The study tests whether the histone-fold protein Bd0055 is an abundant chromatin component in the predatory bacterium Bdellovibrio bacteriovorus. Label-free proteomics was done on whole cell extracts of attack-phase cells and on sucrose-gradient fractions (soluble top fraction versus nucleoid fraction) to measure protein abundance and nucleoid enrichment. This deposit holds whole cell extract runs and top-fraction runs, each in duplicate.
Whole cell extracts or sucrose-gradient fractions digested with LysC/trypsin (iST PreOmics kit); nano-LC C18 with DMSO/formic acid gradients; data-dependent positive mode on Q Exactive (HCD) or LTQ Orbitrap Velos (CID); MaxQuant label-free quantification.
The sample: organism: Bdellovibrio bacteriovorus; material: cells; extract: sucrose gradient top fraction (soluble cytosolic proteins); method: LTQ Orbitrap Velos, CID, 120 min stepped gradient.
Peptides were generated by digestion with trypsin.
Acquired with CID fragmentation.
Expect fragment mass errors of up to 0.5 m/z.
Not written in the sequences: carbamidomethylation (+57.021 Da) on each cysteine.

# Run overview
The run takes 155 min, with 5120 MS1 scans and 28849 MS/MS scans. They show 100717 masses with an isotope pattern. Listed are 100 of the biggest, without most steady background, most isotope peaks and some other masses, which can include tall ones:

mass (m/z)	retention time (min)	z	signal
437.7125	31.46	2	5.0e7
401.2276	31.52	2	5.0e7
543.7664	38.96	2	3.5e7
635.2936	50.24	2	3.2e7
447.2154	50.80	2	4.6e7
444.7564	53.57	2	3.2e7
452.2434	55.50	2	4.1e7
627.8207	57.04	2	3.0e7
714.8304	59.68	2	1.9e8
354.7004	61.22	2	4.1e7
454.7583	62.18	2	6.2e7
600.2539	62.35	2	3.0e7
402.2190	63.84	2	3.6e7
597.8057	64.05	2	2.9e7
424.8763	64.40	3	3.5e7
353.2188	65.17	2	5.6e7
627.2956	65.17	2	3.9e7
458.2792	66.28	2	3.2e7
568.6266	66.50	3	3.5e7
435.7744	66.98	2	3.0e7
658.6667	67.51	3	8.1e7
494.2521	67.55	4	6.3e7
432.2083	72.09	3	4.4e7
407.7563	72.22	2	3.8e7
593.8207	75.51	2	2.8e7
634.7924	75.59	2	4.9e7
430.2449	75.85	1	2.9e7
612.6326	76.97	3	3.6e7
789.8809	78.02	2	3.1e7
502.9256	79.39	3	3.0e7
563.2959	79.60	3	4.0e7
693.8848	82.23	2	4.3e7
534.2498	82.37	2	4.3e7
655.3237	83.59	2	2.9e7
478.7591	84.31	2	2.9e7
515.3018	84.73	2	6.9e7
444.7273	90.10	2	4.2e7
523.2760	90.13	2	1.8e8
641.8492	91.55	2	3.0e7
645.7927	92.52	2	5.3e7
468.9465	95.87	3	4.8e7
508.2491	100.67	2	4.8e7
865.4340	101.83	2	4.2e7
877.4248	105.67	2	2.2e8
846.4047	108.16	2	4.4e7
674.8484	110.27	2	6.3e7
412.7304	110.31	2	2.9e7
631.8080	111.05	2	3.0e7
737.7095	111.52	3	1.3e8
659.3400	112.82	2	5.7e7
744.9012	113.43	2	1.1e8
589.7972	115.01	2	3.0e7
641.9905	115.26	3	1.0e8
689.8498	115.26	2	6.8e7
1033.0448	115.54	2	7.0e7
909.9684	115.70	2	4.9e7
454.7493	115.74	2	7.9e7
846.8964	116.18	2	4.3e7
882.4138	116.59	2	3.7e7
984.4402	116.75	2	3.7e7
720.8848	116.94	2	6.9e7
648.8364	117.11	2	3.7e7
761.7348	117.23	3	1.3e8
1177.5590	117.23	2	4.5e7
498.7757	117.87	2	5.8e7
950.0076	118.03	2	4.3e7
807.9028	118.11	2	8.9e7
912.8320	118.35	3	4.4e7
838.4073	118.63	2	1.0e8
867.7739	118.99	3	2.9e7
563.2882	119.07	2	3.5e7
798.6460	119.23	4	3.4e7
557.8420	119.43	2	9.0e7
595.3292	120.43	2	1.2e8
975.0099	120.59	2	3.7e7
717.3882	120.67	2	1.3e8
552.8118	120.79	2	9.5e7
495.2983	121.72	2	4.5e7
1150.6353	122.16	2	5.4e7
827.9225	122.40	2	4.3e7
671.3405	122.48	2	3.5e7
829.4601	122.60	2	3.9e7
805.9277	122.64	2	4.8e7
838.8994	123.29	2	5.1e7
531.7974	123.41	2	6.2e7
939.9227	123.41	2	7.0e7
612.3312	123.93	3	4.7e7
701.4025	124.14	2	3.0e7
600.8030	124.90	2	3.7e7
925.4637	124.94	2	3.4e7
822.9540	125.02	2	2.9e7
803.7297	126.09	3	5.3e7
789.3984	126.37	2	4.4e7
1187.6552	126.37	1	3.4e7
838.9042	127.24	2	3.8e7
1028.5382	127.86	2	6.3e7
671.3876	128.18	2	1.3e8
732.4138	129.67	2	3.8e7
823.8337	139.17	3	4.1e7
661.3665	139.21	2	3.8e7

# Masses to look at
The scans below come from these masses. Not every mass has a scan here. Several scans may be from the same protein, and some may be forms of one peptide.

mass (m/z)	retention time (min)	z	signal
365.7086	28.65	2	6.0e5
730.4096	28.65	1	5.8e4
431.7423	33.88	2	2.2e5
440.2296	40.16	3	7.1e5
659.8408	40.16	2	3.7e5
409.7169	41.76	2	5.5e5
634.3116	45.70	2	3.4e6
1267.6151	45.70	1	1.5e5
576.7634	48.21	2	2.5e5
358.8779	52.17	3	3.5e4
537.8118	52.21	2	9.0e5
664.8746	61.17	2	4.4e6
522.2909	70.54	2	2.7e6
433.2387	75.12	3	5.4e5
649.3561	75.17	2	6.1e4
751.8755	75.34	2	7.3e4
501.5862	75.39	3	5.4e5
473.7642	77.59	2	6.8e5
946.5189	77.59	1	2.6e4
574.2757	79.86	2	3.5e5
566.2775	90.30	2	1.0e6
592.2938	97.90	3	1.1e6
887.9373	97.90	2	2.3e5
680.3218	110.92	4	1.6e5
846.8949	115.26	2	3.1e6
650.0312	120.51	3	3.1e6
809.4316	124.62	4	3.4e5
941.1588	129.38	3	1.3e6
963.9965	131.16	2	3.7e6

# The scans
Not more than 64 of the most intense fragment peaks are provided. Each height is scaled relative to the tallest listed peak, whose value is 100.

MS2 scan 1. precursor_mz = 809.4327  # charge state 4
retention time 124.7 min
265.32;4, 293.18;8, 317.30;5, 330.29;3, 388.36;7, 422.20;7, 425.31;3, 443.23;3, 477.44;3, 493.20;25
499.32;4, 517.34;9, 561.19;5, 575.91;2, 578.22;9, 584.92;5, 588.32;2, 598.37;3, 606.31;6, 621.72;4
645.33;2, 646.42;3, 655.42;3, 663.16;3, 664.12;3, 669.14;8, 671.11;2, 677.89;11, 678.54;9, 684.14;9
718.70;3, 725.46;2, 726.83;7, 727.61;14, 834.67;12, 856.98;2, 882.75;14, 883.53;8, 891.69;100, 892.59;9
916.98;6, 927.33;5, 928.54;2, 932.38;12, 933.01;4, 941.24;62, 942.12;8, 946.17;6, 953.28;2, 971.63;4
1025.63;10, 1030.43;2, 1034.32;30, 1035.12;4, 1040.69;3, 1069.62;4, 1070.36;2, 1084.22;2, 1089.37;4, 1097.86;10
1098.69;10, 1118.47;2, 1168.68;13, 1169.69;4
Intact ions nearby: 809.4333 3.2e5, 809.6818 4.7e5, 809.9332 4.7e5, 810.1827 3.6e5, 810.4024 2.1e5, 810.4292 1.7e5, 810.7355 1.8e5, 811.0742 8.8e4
Rank 1: KIEQVLTDLGAWVNSDQTLGITEYKGEVK
Posterior probability: 90%
What each peak is: y(15)++ at 834.67, y(16)++ at 891.69, y(17)++ at 941.24, y(18)++ at 1034.32, b(4) at 499.32, b(5) at 598.37, b(9) at 1040.69, b(11) at 1168.68, b(12)++ at 677.89, b(13)++ at 727.61, y(20)++ or b(10) at 1097.86, b(11) iso1 at 1169.69

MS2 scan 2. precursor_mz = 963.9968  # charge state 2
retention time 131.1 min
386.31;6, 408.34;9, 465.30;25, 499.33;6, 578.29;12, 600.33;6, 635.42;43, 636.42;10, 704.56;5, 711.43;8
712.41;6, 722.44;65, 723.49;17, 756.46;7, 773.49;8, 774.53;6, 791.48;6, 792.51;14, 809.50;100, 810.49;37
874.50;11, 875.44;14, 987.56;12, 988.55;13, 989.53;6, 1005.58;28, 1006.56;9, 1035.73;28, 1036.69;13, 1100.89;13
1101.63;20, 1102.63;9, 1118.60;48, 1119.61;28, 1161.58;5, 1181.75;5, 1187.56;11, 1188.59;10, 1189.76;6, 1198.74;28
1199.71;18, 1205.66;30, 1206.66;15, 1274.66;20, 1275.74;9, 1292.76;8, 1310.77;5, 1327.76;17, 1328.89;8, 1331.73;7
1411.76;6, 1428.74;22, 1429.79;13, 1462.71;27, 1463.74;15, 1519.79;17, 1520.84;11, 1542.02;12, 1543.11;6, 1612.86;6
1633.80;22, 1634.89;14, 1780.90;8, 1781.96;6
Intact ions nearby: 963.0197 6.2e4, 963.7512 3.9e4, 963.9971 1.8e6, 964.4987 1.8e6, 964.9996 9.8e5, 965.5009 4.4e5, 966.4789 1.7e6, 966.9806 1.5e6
Rank 1: NEAALTEYLLSSGLGNFK
Posterior probability: 99%
What each peak is: y(3) at 408.34, y(4) at 465.30, y(5) at 578.29, y(6) at 635.42, y(7) at 722.44, y(8) at 809.50, y(10) at 1035.73, y(11) at 1198.74, y(12) at 1327.76, y(13) at 1428.74, y(14) at 1542.02, y(15) at 1612.86, b(4) at 386.31, b(5) at 499.33, b(6) at 600.33, b(9) at 1005.58, b(10) at 1118.60, b(11) at 1205.66, b(12) at 1292.76, b(14) at 1462.71, b(15) at 1519.79, b(16) at 1633.80, b(17) at 1780.90, y(7)-H2O at 704.56, y(8)-H2O at 791.48, y(8)-NH3 at 792.51, y(11)-NH3 at 1181.75, y(12)-NH3 at 1310.77, y(13)-NH3 at 1411.76, b(7)-H2O at 711.43, b(8)-H2O at 874.50, b(8)-NH3 at 875.44, b(9)-H2O at 987.56, b(9)-NH3 at 988.55, b(10)-NH3 at 1101.63, b(11)-H2O at 1187.56, b(12)-H2O at 1274.66, b(13)-H2O at 1331.73, y(6) iso1 at 636.42, y(7) iso1 at 723.49, y(8) iso1 at 810.49, b(9)-NH3 iso1 at 989.53, b(9) iso1 at 1006.56, y(10) iso1 at 1036.69, b(10)-NH3 iso1 at 1102.63, b(10) iso1 at 1119.61, y(11) iso1 at 1199.71, b(11) iso1 at 1206.66, b(12)-H2O iso1 at 1275.74, y(12) iso1 at 1328.89, y(13) iso1 at 1429.79, b(14) iso1 at 1463.74, b(15) iso1 at 1520.84, y(14) iso1 at 1543.11, b(16) iso1 at 1634.89, b(17) iso1 at 1781.96

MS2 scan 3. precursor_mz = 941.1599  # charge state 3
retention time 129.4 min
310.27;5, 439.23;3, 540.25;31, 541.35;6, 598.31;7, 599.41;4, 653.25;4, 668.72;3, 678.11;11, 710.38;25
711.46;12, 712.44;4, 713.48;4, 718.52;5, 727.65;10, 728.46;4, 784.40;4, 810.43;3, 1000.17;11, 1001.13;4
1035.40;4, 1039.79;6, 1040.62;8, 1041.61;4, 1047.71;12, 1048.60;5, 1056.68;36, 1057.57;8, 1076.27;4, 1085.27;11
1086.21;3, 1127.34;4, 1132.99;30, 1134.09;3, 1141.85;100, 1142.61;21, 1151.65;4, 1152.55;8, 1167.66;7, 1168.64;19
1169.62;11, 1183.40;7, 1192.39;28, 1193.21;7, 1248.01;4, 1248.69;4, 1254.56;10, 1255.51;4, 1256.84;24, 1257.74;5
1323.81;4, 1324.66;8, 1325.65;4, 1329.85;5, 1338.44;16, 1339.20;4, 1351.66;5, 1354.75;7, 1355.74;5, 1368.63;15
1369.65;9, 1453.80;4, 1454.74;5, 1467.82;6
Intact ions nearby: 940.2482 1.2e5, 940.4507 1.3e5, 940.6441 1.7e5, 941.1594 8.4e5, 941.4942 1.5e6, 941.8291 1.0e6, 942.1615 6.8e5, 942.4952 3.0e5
Relative to scan 1, this peptide measures about 413.24 Da lighter. Shared peaks include that scan's b(5), b(9), b(11), b(12)++ and b(13)++.
Rank 1: KIEQVLTDLGAWVNSDQTLGITEYK
Posterior probability: 99%
What each peak is: y(2) at 310.27, y(3) at 439.23, y(4) at 540.25, y(5) at 653.25, y(6) at 710.38, y(10) at 1167.66, y(11) at 1254.56, y(12) at 1368.63, y(13) at 1467.82, b(5) at 598.31, b(9) at 1040.62, b(11) at 1168.64, b(12) at 1354.75, b(12)++ at 678.11, b(13) at 1453.80, b(13)++ at 727.65, b(18)++ at 1000.17, b(19)++ at 1056.68, b(20)++ at 1085.27, b(21)++ at 1141.85, b(22)++ at 1192.39, b(23)++ at 1256.84, y(12)-NH3 at 1351.66, b(11)-NH3 at 1151.65, b(19)-H2O++ or y(19)-NH3++ at 1047.71, b(21)-H2O++ or b(21)-NH3++ at 1132.99, b(24)++ or y(24)-H2O++ at 1338.44, y(4) iso1 at 541.35, b(5) iso1 at 599.41, b(9) iso1 at 1041.61, b(11) iso1 at 1169.62, y(11) iso1 at 1255.51, b(12) iso1 at 1355.74, y(12) iso1 at 1369.65

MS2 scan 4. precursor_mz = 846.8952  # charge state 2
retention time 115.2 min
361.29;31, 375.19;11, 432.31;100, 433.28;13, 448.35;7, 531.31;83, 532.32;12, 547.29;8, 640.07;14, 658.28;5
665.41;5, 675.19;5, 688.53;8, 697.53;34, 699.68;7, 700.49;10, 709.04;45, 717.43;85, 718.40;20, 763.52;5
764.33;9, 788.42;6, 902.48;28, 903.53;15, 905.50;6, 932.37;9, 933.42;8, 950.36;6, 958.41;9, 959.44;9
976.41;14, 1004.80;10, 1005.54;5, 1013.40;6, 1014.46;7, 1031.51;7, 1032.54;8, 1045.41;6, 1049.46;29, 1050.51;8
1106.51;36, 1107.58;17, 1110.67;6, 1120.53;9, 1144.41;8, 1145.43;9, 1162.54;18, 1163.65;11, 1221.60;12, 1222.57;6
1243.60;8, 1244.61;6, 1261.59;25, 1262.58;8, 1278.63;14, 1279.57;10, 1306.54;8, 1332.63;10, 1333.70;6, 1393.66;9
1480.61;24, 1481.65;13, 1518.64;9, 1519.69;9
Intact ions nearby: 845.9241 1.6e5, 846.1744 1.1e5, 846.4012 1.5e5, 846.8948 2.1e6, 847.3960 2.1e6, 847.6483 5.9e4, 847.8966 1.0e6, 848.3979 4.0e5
Rank 1: unknown

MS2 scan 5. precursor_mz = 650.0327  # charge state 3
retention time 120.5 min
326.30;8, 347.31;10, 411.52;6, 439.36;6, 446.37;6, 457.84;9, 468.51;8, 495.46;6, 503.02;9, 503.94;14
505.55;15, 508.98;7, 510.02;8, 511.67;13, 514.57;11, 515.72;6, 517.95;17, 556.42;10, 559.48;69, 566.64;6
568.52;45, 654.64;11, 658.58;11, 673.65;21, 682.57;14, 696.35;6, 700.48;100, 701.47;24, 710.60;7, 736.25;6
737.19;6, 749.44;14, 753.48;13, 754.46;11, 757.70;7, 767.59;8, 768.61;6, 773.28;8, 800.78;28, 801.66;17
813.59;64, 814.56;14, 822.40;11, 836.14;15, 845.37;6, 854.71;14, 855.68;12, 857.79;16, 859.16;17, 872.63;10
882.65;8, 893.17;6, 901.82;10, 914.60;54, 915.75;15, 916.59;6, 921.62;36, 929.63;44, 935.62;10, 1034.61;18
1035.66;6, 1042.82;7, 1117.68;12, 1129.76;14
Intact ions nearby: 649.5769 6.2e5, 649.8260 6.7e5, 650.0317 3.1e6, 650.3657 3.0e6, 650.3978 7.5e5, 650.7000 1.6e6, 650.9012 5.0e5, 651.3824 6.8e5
Rank 1: VNGDHLITALTIDPEVLK
Posterior probability: 90%
What each peak is: y(6) at 700.48, y(7) at 813.59, y(8) at 914.60, y(8)++ at 457.84, y(9)++ at 514.57, b(7) at 749.44, b(9) at 921.62, b(10) at 1034.61, b(10)++ at 517.95, b(11)++ at 568.52, b(13)++ at 682.57, b(17)++ at 901.82, y(9)-H2O++ at 505.55, y(16)-H2O++ at 859.16, b(10)-H2O++ at 508.98, b(11)-H2O at 1117.68, b(11)-H2O++ at 559.48, b(13)-H2O++ at 673.65, b(16)-H2O++ at 836.14, y(6) iso1 at 701.47, y(7) iso1 at 814.56, y(8) iso1 at 915.75, b(10) iso1 at 1035.66

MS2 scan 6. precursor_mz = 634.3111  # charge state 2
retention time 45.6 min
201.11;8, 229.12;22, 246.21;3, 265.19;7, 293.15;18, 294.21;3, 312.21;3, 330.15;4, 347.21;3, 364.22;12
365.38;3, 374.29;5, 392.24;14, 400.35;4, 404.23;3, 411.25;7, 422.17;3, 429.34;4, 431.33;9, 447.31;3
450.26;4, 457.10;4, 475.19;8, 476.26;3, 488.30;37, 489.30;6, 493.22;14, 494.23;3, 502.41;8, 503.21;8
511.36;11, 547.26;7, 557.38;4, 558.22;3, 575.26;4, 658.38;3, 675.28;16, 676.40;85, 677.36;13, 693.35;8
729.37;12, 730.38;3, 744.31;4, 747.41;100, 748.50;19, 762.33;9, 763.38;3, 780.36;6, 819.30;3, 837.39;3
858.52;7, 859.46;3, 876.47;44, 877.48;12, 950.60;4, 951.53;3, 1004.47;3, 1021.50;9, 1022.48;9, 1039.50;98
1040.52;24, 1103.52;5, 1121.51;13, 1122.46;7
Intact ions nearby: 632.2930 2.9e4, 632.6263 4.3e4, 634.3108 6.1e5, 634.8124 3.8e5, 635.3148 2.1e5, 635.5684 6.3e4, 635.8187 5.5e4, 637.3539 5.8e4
Rank 1: VEYEATSGGGAVK
Posterior probability: 99%
What each peak is: y(2) at 246.21, y(5) at 431.33, y(6) at 488.30, y(8) at 676.40, y(9) at 747.41, y(10) at 876.47, y(11) at 1039.50, b(2) at 229.12, b(3) at 392.24, b(6) at 693.35, b(7) at 780.36, b(8) at 837.39, b(11) at 1022.48, b(12) at 1121.51, y(7)-H2O at 557.38, y(8)-H2O at 658.38, y(9)-H2O at 729.37, y(10)-H2O at 858.52, y(11)-H2O at 1021.50, y(11)-H2O++ at 511.36, b(6)-H2O at 675.28, b(7)-H2O at 762.33, b(8)-H2O at 819.30, b(11)-H2O at 1004.47, b(12)-H2O at 1103.52, a(2) at 201.11, a(3) at 364.22, a(4) at 493.22, y(6) iso1 at 489.30, y(8) iso1 at 677.36, y(9) iso1 at 748.50, b(7)-H2O iso1 at 763.38, y(10) iso1 at 877.48, y(11) iso1 at 1040.52, b(12) iso1 at 1122.46

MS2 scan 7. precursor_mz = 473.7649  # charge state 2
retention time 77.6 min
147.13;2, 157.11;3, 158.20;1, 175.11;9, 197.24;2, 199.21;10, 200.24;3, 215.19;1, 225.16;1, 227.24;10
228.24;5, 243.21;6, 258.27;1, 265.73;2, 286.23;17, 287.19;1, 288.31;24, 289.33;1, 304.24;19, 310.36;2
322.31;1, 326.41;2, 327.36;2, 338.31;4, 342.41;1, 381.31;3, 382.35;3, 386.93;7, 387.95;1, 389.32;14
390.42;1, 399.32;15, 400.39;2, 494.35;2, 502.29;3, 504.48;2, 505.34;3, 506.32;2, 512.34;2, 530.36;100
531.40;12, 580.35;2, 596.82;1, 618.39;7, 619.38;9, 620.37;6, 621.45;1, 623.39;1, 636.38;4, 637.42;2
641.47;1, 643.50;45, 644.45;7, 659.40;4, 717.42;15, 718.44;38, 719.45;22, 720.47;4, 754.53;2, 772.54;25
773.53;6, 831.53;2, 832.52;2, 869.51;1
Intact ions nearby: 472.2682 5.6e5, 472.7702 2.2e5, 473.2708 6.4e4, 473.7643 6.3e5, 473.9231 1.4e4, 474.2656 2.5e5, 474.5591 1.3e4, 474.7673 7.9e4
Rank 1: SSEIIELR
Posterior probability: 99%
What each peak is: y(2) at 288.31, y(4) at 530.36, y(5) at 643.50, y(6) at 772.54, y(6)++ at 386.93, b(3) at 304.24, b(6) at 659.40, b(2)-H2O at 157.11, b(3)-H2O at 286.23, a(4) at 389.32, a(5) at 502.29, b(2) or y(1) at 175.11, y(3)-H2O or b(4)-H2O at 399.32, y(4) iso1 at 531.40, y(5) iso1 at 644.45, y(6) iso1 at 773.53

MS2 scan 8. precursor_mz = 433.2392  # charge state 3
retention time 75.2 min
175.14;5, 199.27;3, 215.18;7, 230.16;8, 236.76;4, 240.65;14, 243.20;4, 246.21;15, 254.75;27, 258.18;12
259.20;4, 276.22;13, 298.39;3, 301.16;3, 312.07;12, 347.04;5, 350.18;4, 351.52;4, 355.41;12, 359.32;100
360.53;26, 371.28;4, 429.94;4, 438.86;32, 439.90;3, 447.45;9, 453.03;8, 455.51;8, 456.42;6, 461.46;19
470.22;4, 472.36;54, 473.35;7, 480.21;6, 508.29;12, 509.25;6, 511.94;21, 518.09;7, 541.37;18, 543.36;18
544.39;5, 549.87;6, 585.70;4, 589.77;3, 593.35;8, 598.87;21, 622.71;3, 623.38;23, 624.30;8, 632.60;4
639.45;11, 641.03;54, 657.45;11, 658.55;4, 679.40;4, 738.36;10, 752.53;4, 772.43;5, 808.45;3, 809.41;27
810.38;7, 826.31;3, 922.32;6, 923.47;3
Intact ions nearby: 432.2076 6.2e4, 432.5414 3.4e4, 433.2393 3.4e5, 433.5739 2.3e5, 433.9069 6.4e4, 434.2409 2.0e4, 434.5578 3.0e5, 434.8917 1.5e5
Rank 1: QFIHDNALLAR
Posterior probability: 99%
What each peak is: y(1) at 175.14, y(2) at 246.21, y(3) at 359.32, y(4) at 472.36, y(5) at 543.36, y(6) at 657.45, y(7) at 772.43, y(9)++ at 511.94, b(2) at 276.22, b(2)-H2O at 258.18, b(3)-H2O at 371.28, b(4)-H2O at 508.29, b(5)-H2O at 623.38, b(6)-NH3 at 738.36, b(7)-H2O at 808.45, b(7)-NH3 at 809.41, b(8)-H2O++ at 461.46, y(4) iso1 at 473.35, y(5) iso1 at 544.39, y(6) iso1 at 658.55, b(7)-NH3 iso1 at 810.38

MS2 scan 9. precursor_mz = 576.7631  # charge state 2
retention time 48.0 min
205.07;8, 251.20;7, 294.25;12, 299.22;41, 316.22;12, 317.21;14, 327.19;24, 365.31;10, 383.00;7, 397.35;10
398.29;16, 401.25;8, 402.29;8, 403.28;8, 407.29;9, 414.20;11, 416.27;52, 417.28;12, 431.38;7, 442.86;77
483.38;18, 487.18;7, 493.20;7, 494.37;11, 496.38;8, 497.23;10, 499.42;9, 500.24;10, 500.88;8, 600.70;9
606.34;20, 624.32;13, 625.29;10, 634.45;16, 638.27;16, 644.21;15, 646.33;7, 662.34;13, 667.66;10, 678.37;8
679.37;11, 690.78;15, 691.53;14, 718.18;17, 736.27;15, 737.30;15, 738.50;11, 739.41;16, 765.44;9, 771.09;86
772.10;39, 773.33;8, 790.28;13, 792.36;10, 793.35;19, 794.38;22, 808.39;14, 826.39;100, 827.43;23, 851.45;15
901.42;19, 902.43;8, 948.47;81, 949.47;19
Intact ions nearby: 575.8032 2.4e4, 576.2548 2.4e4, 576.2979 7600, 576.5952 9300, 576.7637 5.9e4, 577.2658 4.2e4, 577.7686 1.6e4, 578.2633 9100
Rank 1: GM(+15.99)PGGMAQLM(+15.99)K
Posterior probability: 98%
What each peak is: y(2) at 294.25, y(3) at 407.29, y(5) at 606.34, y(6) at 737.30, y(7) at 794.38, y(8) at 851.45, y(9) at 948.47, b(2) at 205.07, b(5) at 416.27, b(5) iso1 at 417.28, y(9) iso1 at 949.47

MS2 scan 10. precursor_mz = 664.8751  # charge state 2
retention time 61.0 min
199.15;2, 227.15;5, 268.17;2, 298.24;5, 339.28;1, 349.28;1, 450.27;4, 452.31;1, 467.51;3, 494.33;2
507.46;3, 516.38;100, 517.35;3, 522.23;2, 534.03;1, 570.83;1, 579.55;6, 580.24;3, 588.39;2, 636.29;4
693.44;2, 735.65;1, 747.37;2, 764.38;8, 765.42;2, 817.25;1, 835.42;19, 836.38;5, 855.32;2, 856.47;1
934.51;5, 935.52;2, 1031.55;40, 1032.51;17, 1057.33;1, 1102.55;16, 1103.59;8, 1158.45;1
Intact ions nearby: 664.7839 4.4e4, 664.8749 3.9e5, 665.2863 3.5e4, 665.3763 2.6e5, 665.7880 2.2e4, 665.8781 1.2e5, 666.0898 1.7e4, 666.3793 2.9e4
Rank 1: ILAPVAQGETTTK
Posterior probability: 99%
What each peak is: y(4) at 450.27, y(6) at 636.29, y(7) at 764.38, y(8) at 835.42, y(9) at 934.51, y(10) at 1031.55, y(10)++ at 516.38, y(11) at 1102.55, b(2) at 227.15, b(3) at 298.24, b(5) at 494.33, b(7) at 693.44, y(10)-H2O++ at 507.46, a(2) at 199.15, y(7) iso1 at 765.42, y(8) iso1 at 836.38, y(9) iso1 at 935.52, y(10) iso1 at 1032.51, y(11) iso1 at 1103.59

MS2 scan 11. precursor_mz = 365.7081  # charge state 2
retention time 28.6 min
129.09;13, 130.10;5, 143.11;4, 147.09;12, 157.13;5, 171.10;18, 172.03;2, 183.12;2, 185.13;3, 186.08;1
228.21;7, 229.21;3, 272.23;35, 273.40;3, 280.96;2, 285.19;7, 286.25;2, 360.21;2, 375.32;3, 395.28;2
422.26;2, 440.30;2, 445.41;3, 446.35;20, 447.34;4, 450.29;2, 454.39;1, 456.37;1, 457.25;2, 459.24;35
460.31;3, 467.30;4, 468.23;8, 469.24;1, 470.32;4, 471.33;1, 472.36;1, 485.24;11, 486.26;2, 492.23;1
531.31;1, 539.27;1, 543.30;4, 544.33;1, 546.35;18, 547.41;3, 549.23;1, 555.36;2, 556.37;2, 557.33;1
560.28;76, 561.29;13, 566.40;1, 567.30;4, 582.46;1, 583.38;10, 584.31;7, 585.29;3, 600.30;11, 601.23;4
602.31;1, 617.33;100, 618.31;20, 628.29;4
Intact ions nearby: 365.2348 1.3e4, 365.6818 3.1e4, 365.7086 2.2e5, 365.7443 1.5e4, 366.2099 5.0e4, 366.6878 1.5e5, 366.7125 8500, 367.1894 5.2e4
Rank 1: LGNAEVK
Posterior probability: 99%
What each peak is: y(1) at 147.09, y(3) at 375.32, y(4) at 446.35, y(5) at 560.28, y(6) at 617.33, b(2) at 171.10, b(3) at 285.19, b(5) at 485.24, b(6) at 584.31, y(1)-H2O at 129.09, y(2)-H2O at 228.21, y(5)-NH3 at 543.30, y(6)-NH3 at 600.30, b(5)-H2O at 467.30, b(5)-NH3 at 468.23, b(6)-NH3 at 567.30, a(2) at 143.11, a(5) at 457.25, y(4) iso1 at 447.34, b(5)-NH3 iso1 at 469.24, b(5) iso1 at 486.26, y(5)-NH3 iso1 at 544.33, y(5) iso1 at 561.29, b(6) iso1 at 585.29, y(6)-NH3 iso1 at 601.23, y(6) iso1 at 618.31

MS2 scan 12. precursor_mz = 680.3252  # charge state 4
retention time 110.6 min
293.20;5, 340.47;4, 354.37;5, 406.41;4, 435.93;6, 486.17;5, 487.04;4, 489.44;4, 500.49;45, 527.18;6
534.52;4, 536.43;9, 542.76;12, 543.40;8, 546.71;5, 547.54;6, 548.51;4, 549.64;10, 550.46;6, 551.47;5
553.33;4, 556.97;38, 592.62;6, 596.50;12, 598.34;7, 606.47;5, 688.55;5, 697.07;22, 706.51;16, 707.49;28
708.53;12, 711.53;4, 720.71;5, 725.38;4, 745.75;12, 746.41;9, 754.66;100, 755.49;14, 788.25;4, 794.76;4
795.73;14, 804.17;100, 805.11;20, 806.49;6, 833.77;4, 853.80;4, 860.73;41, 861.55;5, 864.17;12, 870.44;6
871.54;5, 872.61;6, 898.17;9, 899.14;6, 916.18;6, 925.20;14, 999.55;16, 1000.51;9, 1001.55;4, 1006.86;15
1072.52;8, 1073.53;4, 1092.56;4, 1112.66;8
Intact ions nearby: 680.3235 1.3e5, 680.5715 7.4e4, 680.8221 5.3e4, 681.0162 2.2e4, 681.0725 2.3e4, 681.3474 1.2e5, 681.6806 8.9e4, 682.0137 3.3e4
Rank 1: GYHHLVYEIVDNSVDEHLAGYCK
Posterior probability: 99%
What each peak is: y(4) at 527.18, y(5) at 598.34, y(6) at 711.53, y(9) at 1092.56, y(10)++ at 596.50, y(12)++ at 697.07, y(13)++ at 754.66, y(14)++ at 804.17, y(14)+++ at 536.43, y(15)++ at 860.73, y(16)++ at 925.20, y(17)++ at 1006.86, b(6) at 707.49, b(7) at 870.44, b(8) at 999.55, b(8)++ at 500.49, b(9)++ at 556.97, b(6) iso1 at 708.53, b(8) iso1 at 1000.51

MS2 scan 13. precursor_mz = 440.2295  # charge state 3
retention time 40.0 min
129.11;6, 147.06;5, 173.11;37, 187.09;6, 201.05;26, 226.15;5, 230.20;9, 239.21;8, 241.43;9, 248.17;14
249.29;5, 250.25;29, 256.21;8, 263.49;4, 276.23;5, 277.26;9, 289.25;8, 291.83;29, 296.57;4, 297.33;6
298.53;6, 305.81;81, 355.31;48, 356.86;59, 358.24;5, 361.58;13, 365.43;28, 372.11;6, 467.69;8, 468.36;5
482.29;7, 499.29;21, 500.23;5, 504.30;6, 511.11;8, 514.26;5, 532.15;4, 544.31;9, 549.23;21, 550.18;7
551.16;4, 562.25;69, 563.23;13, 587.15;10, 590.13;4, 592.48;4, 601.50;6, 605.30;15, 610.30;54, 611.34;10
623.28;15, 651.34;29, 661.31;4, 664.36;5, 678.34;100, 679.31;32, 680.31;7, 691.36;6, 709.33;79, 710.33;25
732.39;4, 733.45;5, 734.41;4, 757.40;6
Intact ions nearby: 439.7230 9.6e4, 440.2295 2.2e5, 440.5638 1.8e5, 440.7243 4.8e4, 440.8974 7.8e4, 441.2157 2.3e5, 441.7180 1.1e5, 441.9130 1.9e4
Rank 1: VREPQFEGQTK
Posterior probability: 99%
What each peak is: y(1) at 147.06, y(2) at 248.17, y(5) at 562.25, y(6) at 709.33, y(6)++ at 355.31, y(8)++ at 467.69, b(2) at 256.21, b(4) at 482.29, b(5)++ at 305.81, b(6) at 757.40, b(10)++ at 587.15, y(2)-H2O at 230.20, y(3)-H2O at 358.24, b(2)-NH3 at 239.21, b(5) or y(10)++ at 610.30, y(5) iso1 at 563.23, y(6) iso1 at 710.33

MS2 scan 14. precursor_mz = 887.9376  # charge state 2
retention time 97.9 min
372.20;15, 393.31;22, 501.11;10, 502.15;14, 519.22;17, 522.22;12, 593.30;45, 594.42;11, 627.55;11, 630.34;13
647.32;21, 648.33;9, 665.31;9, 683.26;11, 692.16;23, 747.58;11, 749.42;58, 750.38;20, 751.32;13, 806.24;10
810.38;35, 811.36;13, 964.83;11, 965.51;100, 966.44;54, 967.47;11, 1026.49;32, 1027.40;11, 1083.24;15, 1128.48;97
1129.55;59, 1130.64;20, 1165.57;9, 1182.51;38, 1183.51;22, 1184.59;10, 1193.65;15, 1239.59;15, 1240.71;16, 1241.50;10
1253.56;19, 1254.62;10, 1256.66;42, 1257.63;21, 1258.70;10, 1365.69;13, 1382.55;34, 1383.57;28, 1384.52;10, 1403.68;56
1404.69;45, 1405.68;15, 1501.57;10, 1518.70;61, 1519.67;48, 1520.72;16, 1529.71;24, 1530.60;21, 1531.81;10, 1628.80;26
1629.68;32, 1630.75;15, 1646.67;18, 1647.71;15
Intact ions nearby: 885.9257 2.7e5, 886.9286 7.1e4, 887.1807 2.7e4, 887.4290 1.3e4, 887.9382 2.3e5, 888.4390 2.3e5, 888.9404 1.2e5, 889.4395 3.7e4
Rank 1: KQDFQYSEGVAEFVK
Posterior probability: 99%
What each peak is: y(3) at 393.31, y(4) at 522.22, y(5) at 593.30, y(7) at 749.42, y(9) at 965.51, y(10) at 1128.48, y(11) at 1256.66, y(12) at 1403.68, y(13) at 1518.70, y(14) at 1646.67, b(3) at 372.20, b(4) at 519.22, b(5) at 647.32, b(6) at 810.38, b(8) at 1026.49, b(10) at 1182.51, b(11) at 1253.56, b(12) at 1382.55, b(13) at 1529.71, b(14) at 1628.80, y(11)-NH3 at 1239.59, b(4)-NH3 at 502.15, b(5)-NH3 at 630.34, b(10)-NH3 at 1165.57, b(12)-NH3 at 1365.69, y(5) iso1 at 594.42, b(5) iso1 at 648.33, y(7) iso1 at 750.38, b(6) iso1 at 811.36, y(9) iso1 at 966.44, b(8) iso1 at 1027.40, y(10) iso1 at 1129.55, b(10) iso1 at 1183.51, b(11) iso1 at 1254.62, y(11) iso1 at 1257.63, b(12) iso1 at 1383.57, y(12) iso1 at 1404.69, y(13) iso1 at 1519.67, b(13) iso1 at 1530.60, y(14) iso1 at 1647.71

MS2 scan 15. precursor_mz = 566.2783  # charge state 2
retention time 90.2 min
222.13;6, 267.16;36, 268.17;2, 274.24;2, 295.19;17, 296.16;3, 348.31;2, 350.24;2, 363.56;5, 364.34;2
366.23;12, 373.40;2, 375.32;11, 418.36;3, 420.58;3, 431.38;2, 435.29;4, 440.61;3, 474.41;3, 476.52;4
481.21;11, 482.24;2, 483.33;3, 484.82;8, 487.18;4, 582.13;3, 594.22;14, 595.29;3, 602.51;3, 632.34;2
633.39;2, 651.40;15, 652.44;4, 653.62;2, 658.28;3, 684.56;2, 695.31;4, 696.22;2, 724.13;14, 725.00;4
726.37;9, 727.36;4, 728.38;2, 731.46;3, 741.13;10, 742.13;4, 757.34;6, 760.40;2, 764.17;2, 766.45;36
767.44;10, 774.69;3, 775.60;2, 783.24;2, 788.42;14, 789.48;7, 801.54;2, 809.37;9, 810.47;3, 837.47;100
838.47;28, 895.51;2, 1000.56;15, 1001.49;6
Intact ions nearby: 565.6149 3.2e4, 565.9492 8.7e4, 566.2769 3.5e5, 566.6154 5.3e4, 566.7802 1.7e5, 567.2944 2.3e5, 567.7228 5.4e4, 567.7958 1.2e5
Rank 1: MYADIYTVR
Posterior probability: 99%
What each peak is: y(2) at 274.24, y(3) at 375.32, y(5) at 651.40, y(6) at 766.45, y(7) at 837.47, y(8) at 1000.56, b(2) at 295.19, b(3) at 366.23, b(4) at 481.21, b(5) at 594.22, b(6) at 757.34, y(5)-H2O at 633.39, a(2) at 267.16, b(4) iso1 at 482.24, b(5) iso1 at 595.29, y(5) iso1 at 652.44, y(6) iso1 at 767.44, y(7) iso1 at 838.47, y(8) iso1 at 1001.49

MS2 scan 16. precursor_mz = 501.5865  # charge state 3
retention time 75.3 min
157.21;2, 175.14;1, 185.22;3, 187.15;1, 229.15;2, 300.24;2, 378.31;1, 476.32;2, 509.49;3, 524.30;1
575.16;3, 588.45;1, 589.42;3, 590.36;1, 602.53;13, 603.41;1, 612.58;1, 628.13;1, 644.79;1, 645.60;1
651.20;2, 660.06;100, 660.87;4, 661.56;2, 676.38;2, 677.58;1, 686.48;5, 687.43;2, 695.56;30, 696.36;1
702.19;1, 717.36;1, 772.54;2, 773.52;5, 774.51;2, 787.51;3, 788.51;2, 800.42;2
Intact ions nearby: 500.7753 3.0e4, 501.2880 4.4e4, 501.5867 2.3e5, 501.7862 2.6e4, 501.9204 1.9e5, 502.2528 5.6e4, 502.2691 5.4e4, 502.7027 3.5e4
Rank 1: LADWM(+15.99)DRNPAVAK
Posterior probability: 90%
What each peak is: y(9)++ at 509.49, y(10)++ at 602.53, y(11)++ at 660.06, y(12)++ at 695.56, b(2) at 185.22, y(12)-H2O++ at 686.48

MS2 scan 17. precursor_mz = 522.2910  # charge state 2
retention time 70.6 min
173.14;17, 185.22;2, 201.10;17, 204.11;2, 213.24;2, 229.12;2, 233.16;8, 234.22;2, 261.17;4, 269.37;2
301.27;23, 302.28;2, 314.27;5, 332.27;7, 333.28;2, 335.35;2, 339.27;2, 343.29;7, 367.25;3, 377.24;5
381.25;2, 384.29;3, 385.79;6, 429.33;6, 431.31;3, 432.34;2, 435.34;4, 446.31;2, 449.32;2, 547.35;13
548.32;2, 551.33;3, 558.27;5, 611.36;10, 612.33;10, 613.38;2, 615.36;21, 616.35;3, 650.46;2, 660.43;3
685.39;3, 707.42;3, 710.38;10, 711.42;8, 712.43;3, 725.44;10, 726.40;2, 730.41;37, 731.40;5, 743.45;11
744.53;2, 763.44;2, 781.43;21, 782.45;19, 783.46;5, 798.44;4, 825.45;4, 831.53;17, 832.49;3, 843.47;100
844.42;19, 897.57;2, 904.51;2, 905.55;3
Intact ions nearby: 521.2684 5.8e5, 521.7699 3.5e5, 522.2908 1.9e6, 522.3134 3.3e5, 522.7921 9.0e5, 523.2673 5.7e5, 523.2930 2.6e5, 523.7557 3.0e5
Rank 1: TVLDGGSLPGK
Posterior probability: 99%
What each peak is: y(2) at 204.11, y(3) at 301.27, y(6) at 558.27, y(7) at 615.36, y(8) at 730.41, y(9) at 843.47, b(2) at 201.10, b(3) at 314.27, b(4) at 429.33, b(8) at 743.45, b(10) at 897.57, y(9)-H2O at 825.45, b(8)-H2O at 725.44, a(2) at 173.14, y(7) iso1 at 616.35, b(8)-H2O iso1 at 726.40, y(8) iso1 at 731.40, b(8) iso1 at 744.53, y(9) iso1 at 844.42

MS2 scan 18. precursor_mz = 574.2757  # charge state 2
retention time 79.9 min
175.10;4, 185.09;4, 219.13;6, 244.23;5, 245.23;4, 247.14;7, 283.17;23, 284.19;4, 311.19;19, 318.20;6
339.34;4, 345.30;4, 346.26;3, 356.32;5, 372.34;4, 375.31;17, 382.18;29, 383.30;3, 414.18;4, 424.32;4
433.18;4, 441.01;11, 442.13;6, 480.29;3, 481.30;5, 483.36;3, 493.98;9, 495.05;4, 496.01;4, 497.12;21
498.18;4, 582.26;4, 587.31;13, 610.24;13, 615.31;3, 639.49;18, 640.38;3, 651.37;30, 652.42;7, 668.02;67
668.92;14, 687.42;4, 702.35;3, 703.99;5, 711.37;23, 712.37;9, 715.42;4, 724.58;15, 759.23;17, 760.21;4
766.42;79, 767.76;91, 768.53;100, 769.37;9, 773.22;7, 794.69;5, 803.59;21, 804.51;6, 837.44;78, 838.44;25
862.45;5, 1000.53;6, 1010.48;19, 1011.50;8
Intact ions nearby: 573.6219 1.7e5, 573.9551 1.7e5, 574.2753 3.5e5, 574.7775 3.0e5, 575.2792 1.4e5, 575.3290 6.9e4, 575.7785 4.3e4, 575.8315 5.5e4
Against scan 15, this peptide measures about 15.99 Da heavier. The peaks in common include that scan's y(3), y(5), y(6), y(7) and y(8). Moved by the same mass: that scan's b(2) to 311.19, b(3) to 382.18, b(4) to 497.12, b(5) to 610.24, b(6) to 773.22.
Rank 1: M(+15.99)YADIYTVR
Posterior probability: 99%
What each peak is: y(1) at 175.10, y(3) at 375.31, y(5) at 651.37, y(6) at 766.42, y(7) at 837.44, y(8) at 1000.53, b(2) at 311.19, b(3) at 382.18, b(4) at 497.12, b(5) at 610.24, b(6) at 773.22, a(2) at 283.17, a(5) at 582.26, b(3) iso1 at 383.30, b(4) iso1 at 498.18, y(5) iso1 at 652.42, y(7) iso1 at 838.44

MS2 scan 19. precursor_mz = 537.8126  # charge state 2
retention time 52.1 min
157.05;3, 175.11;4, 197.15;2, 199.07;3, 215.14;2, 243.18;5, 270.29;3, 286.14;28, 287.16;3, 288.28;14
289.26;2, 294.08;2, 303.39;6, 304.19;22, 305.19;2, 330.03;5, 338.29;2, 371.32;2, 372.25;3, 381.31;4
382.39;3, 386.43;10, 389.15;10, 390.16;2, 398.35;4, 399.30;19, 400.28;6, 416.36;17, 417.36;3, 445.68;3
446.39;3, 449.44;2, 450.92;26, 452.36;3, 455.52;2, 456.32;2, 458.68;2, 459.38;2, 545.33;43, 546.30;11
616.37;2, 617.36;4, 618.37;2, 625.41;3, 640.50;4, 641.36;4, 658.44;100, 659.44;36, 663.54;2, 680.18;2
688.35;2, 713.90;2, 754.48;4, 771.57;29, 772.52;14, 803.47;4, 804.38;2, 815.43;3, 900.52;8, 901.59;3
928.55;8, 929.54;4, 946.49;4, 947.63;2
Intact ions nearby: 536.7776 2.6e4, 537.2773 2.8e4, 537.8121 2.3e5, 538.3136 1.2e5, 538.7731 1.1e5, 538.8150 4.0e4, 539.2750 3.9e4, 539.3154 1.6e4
Relative to scan 7, the neutral mass is about 128.10 Da heavier. The peaks in common include that scan's b(3). Moved by the same mass, divided by the ion's charge: that scan's y(2) to 416.36 (y(3) here), y(4) to 658.44 (y(5) here), y(5) to 771.57 (y(6) here), y(6) to 900.52 (y(7) here), y(6)++ to 450.92 (y(7)++ here).
Rank 1: SSEIIELRK
Posterior probability: 99%
What each peak is: y(2) at 303.39, y(3) at 416.36, y(4) at 545.33, y(5) at 658.44, y(6) at 771.57, y(6)++ at 386.43, y(7) at 900.52, y(7)++ at 450.92, b(2) at 175.11, b(3) at 304.19, b(8) at 928.55, y(3)-H2O at 398.35, y(5)-H2O at 640.50, b(2)-H2O at 157.05, b(3)-H2O at 286.14, y(3)-NH3 or b(4)-H2O at 399.30, y(4) iso1 at 546.30, y(7) iso1 at 901.59, b(8) iso1 at 929.54

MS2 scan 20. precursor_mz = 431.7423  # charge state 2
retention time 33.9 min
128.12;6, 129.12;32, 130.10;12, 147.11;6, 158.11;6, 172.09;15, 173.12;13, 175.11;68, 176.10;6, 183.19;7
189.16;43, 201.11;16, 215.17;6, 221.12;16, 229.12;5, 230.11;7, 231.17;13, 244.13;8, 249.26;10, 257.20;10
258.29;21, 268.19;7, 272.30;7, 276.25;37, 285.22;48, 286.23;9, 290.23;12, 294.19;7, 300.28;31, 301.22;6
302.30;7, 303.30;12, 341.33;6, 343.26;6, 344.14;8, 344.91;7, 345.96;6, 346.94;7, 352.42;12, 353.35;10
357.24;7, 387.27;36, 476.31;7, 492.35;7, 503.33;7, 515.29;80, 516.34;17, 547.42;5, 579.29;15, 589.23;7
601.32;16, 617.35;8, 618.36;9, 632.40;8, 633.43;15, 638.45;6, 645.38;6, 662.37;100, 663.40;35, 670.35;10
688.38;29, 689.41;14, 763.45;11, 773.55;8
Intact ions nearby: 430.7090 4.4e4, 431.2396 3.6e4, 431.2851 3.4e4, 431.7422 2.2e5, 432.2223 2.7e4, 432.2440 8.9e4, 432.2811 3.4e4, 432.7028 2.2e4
Rank 1: VTFKPDR
Posterior probability: 99%
What each peak is: y(1) at 175.11, y(2) at 290.23, y(3) at 387.27, y(4) at 515.29, y(4)++ at 258.29, y(5) at 662.37, y(6) at 763.45, b(2) at 201.11, b(4) at 476.31, b(6) at 688.38, y(1)-NH3 at 158.11, y(5)-NH3 at 645.38, b(2)-H2O at 183.19, b(6)-H2O at 670.35, y(4) iso1 at 516.34, y(5) iso1 at 663.40, b(6) iso1 at 689.41

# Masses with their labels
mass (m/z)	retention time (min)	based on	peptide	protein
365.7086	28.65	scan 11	LGNAEVK	gyrB
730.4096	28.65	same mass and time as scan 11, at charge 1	LGNAEVK	gyrB
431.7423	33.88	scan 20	VTFKPDR	gyrB
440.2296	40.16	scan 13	VREPQFEGQTK	gyrB
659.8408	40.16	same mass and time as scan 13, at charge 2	VREPQFEGQTK	gyrB
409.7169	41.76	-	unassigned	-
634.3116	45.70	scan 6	VEYEATSGGGAVK	Nucleoid-associated protein Bd3732 (Q6MH31)
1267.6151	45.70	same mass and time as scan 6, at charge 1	VEYEATSGGGAVK	Nucleoid-associated protein Bd3732 (Q6MH31)
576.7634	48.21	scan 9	GM(+15.99)PGGMAQLM(+15.99)K	Nucleoid-associated protein Bd3732 (Q6MH31)
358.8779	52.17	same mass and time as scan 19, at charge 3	SSEIIELRK	gyrB
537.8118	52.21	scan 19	SSEIIELRK	gyrB
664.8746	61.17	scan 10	ILAPVAQGETTTK	gyrB
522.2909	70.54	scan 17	TVLDGGSLPGK	gyrB
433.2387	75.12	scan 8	QFIHDNALLAR	gyrB
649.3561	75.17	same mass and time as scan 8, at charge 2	QFIHDNALLAR	gyrB
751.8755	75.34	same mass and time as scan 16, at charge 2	LADWM(+15.99)DRNPAVAK	a variant or close relative of gyrB
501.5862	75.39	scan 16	LADWM(+15.99)DRNPAVAK	a variant or close relative of gyrB
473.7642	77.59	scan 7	SSEIIELR	gyrB
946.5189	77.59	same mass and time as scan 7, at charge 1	SSEIIELR	gyrB
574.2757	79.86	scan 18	M(+15.99)YADIYTVR	gyrB
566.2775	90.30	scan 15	MYADIYTVR	gyrB
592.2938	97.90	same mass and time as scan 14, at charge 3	KQDFQYSEGVAEFVK	gyrB
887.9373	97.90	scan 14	KQDFQYSEGVAEFVK	gyrB
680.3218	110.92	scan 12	GYHHLVYEIVDNSVDEHLAGYCK	gyrB
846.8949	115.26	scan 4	unassigned	-
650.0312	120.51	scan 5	VNGDHLITALTIDPEVLK	Nucleoid-associated protein Bd3732 (Q6MH31)
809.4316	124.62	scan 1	KIEQVLTDLGAWVNSDQTLGITEYKGEVK	gyrB
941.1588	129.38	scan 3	KIEQVLTDLGAWVNSDQTLGITEYK	gyrB
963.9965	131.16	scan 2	NEAALTEYLLSSGLGNFK	gyrB

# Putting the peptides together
- Scans 1, 2, 3, 7, 8, 10, 11, 12, 13, 14, 15, 16, 17, 18, 19 and 20: 15 peptides of DNA gyrase subunit B (gyrB, Q6MRR8) or of its close relatives.
- Scans 5, 6 and 9: 3 peptides of Nucleoid-associated protein Bd3732 (Bd3732, Q6MH31). These scans cover residues 3-13, 32-44 and 47-64 of its 107 residues.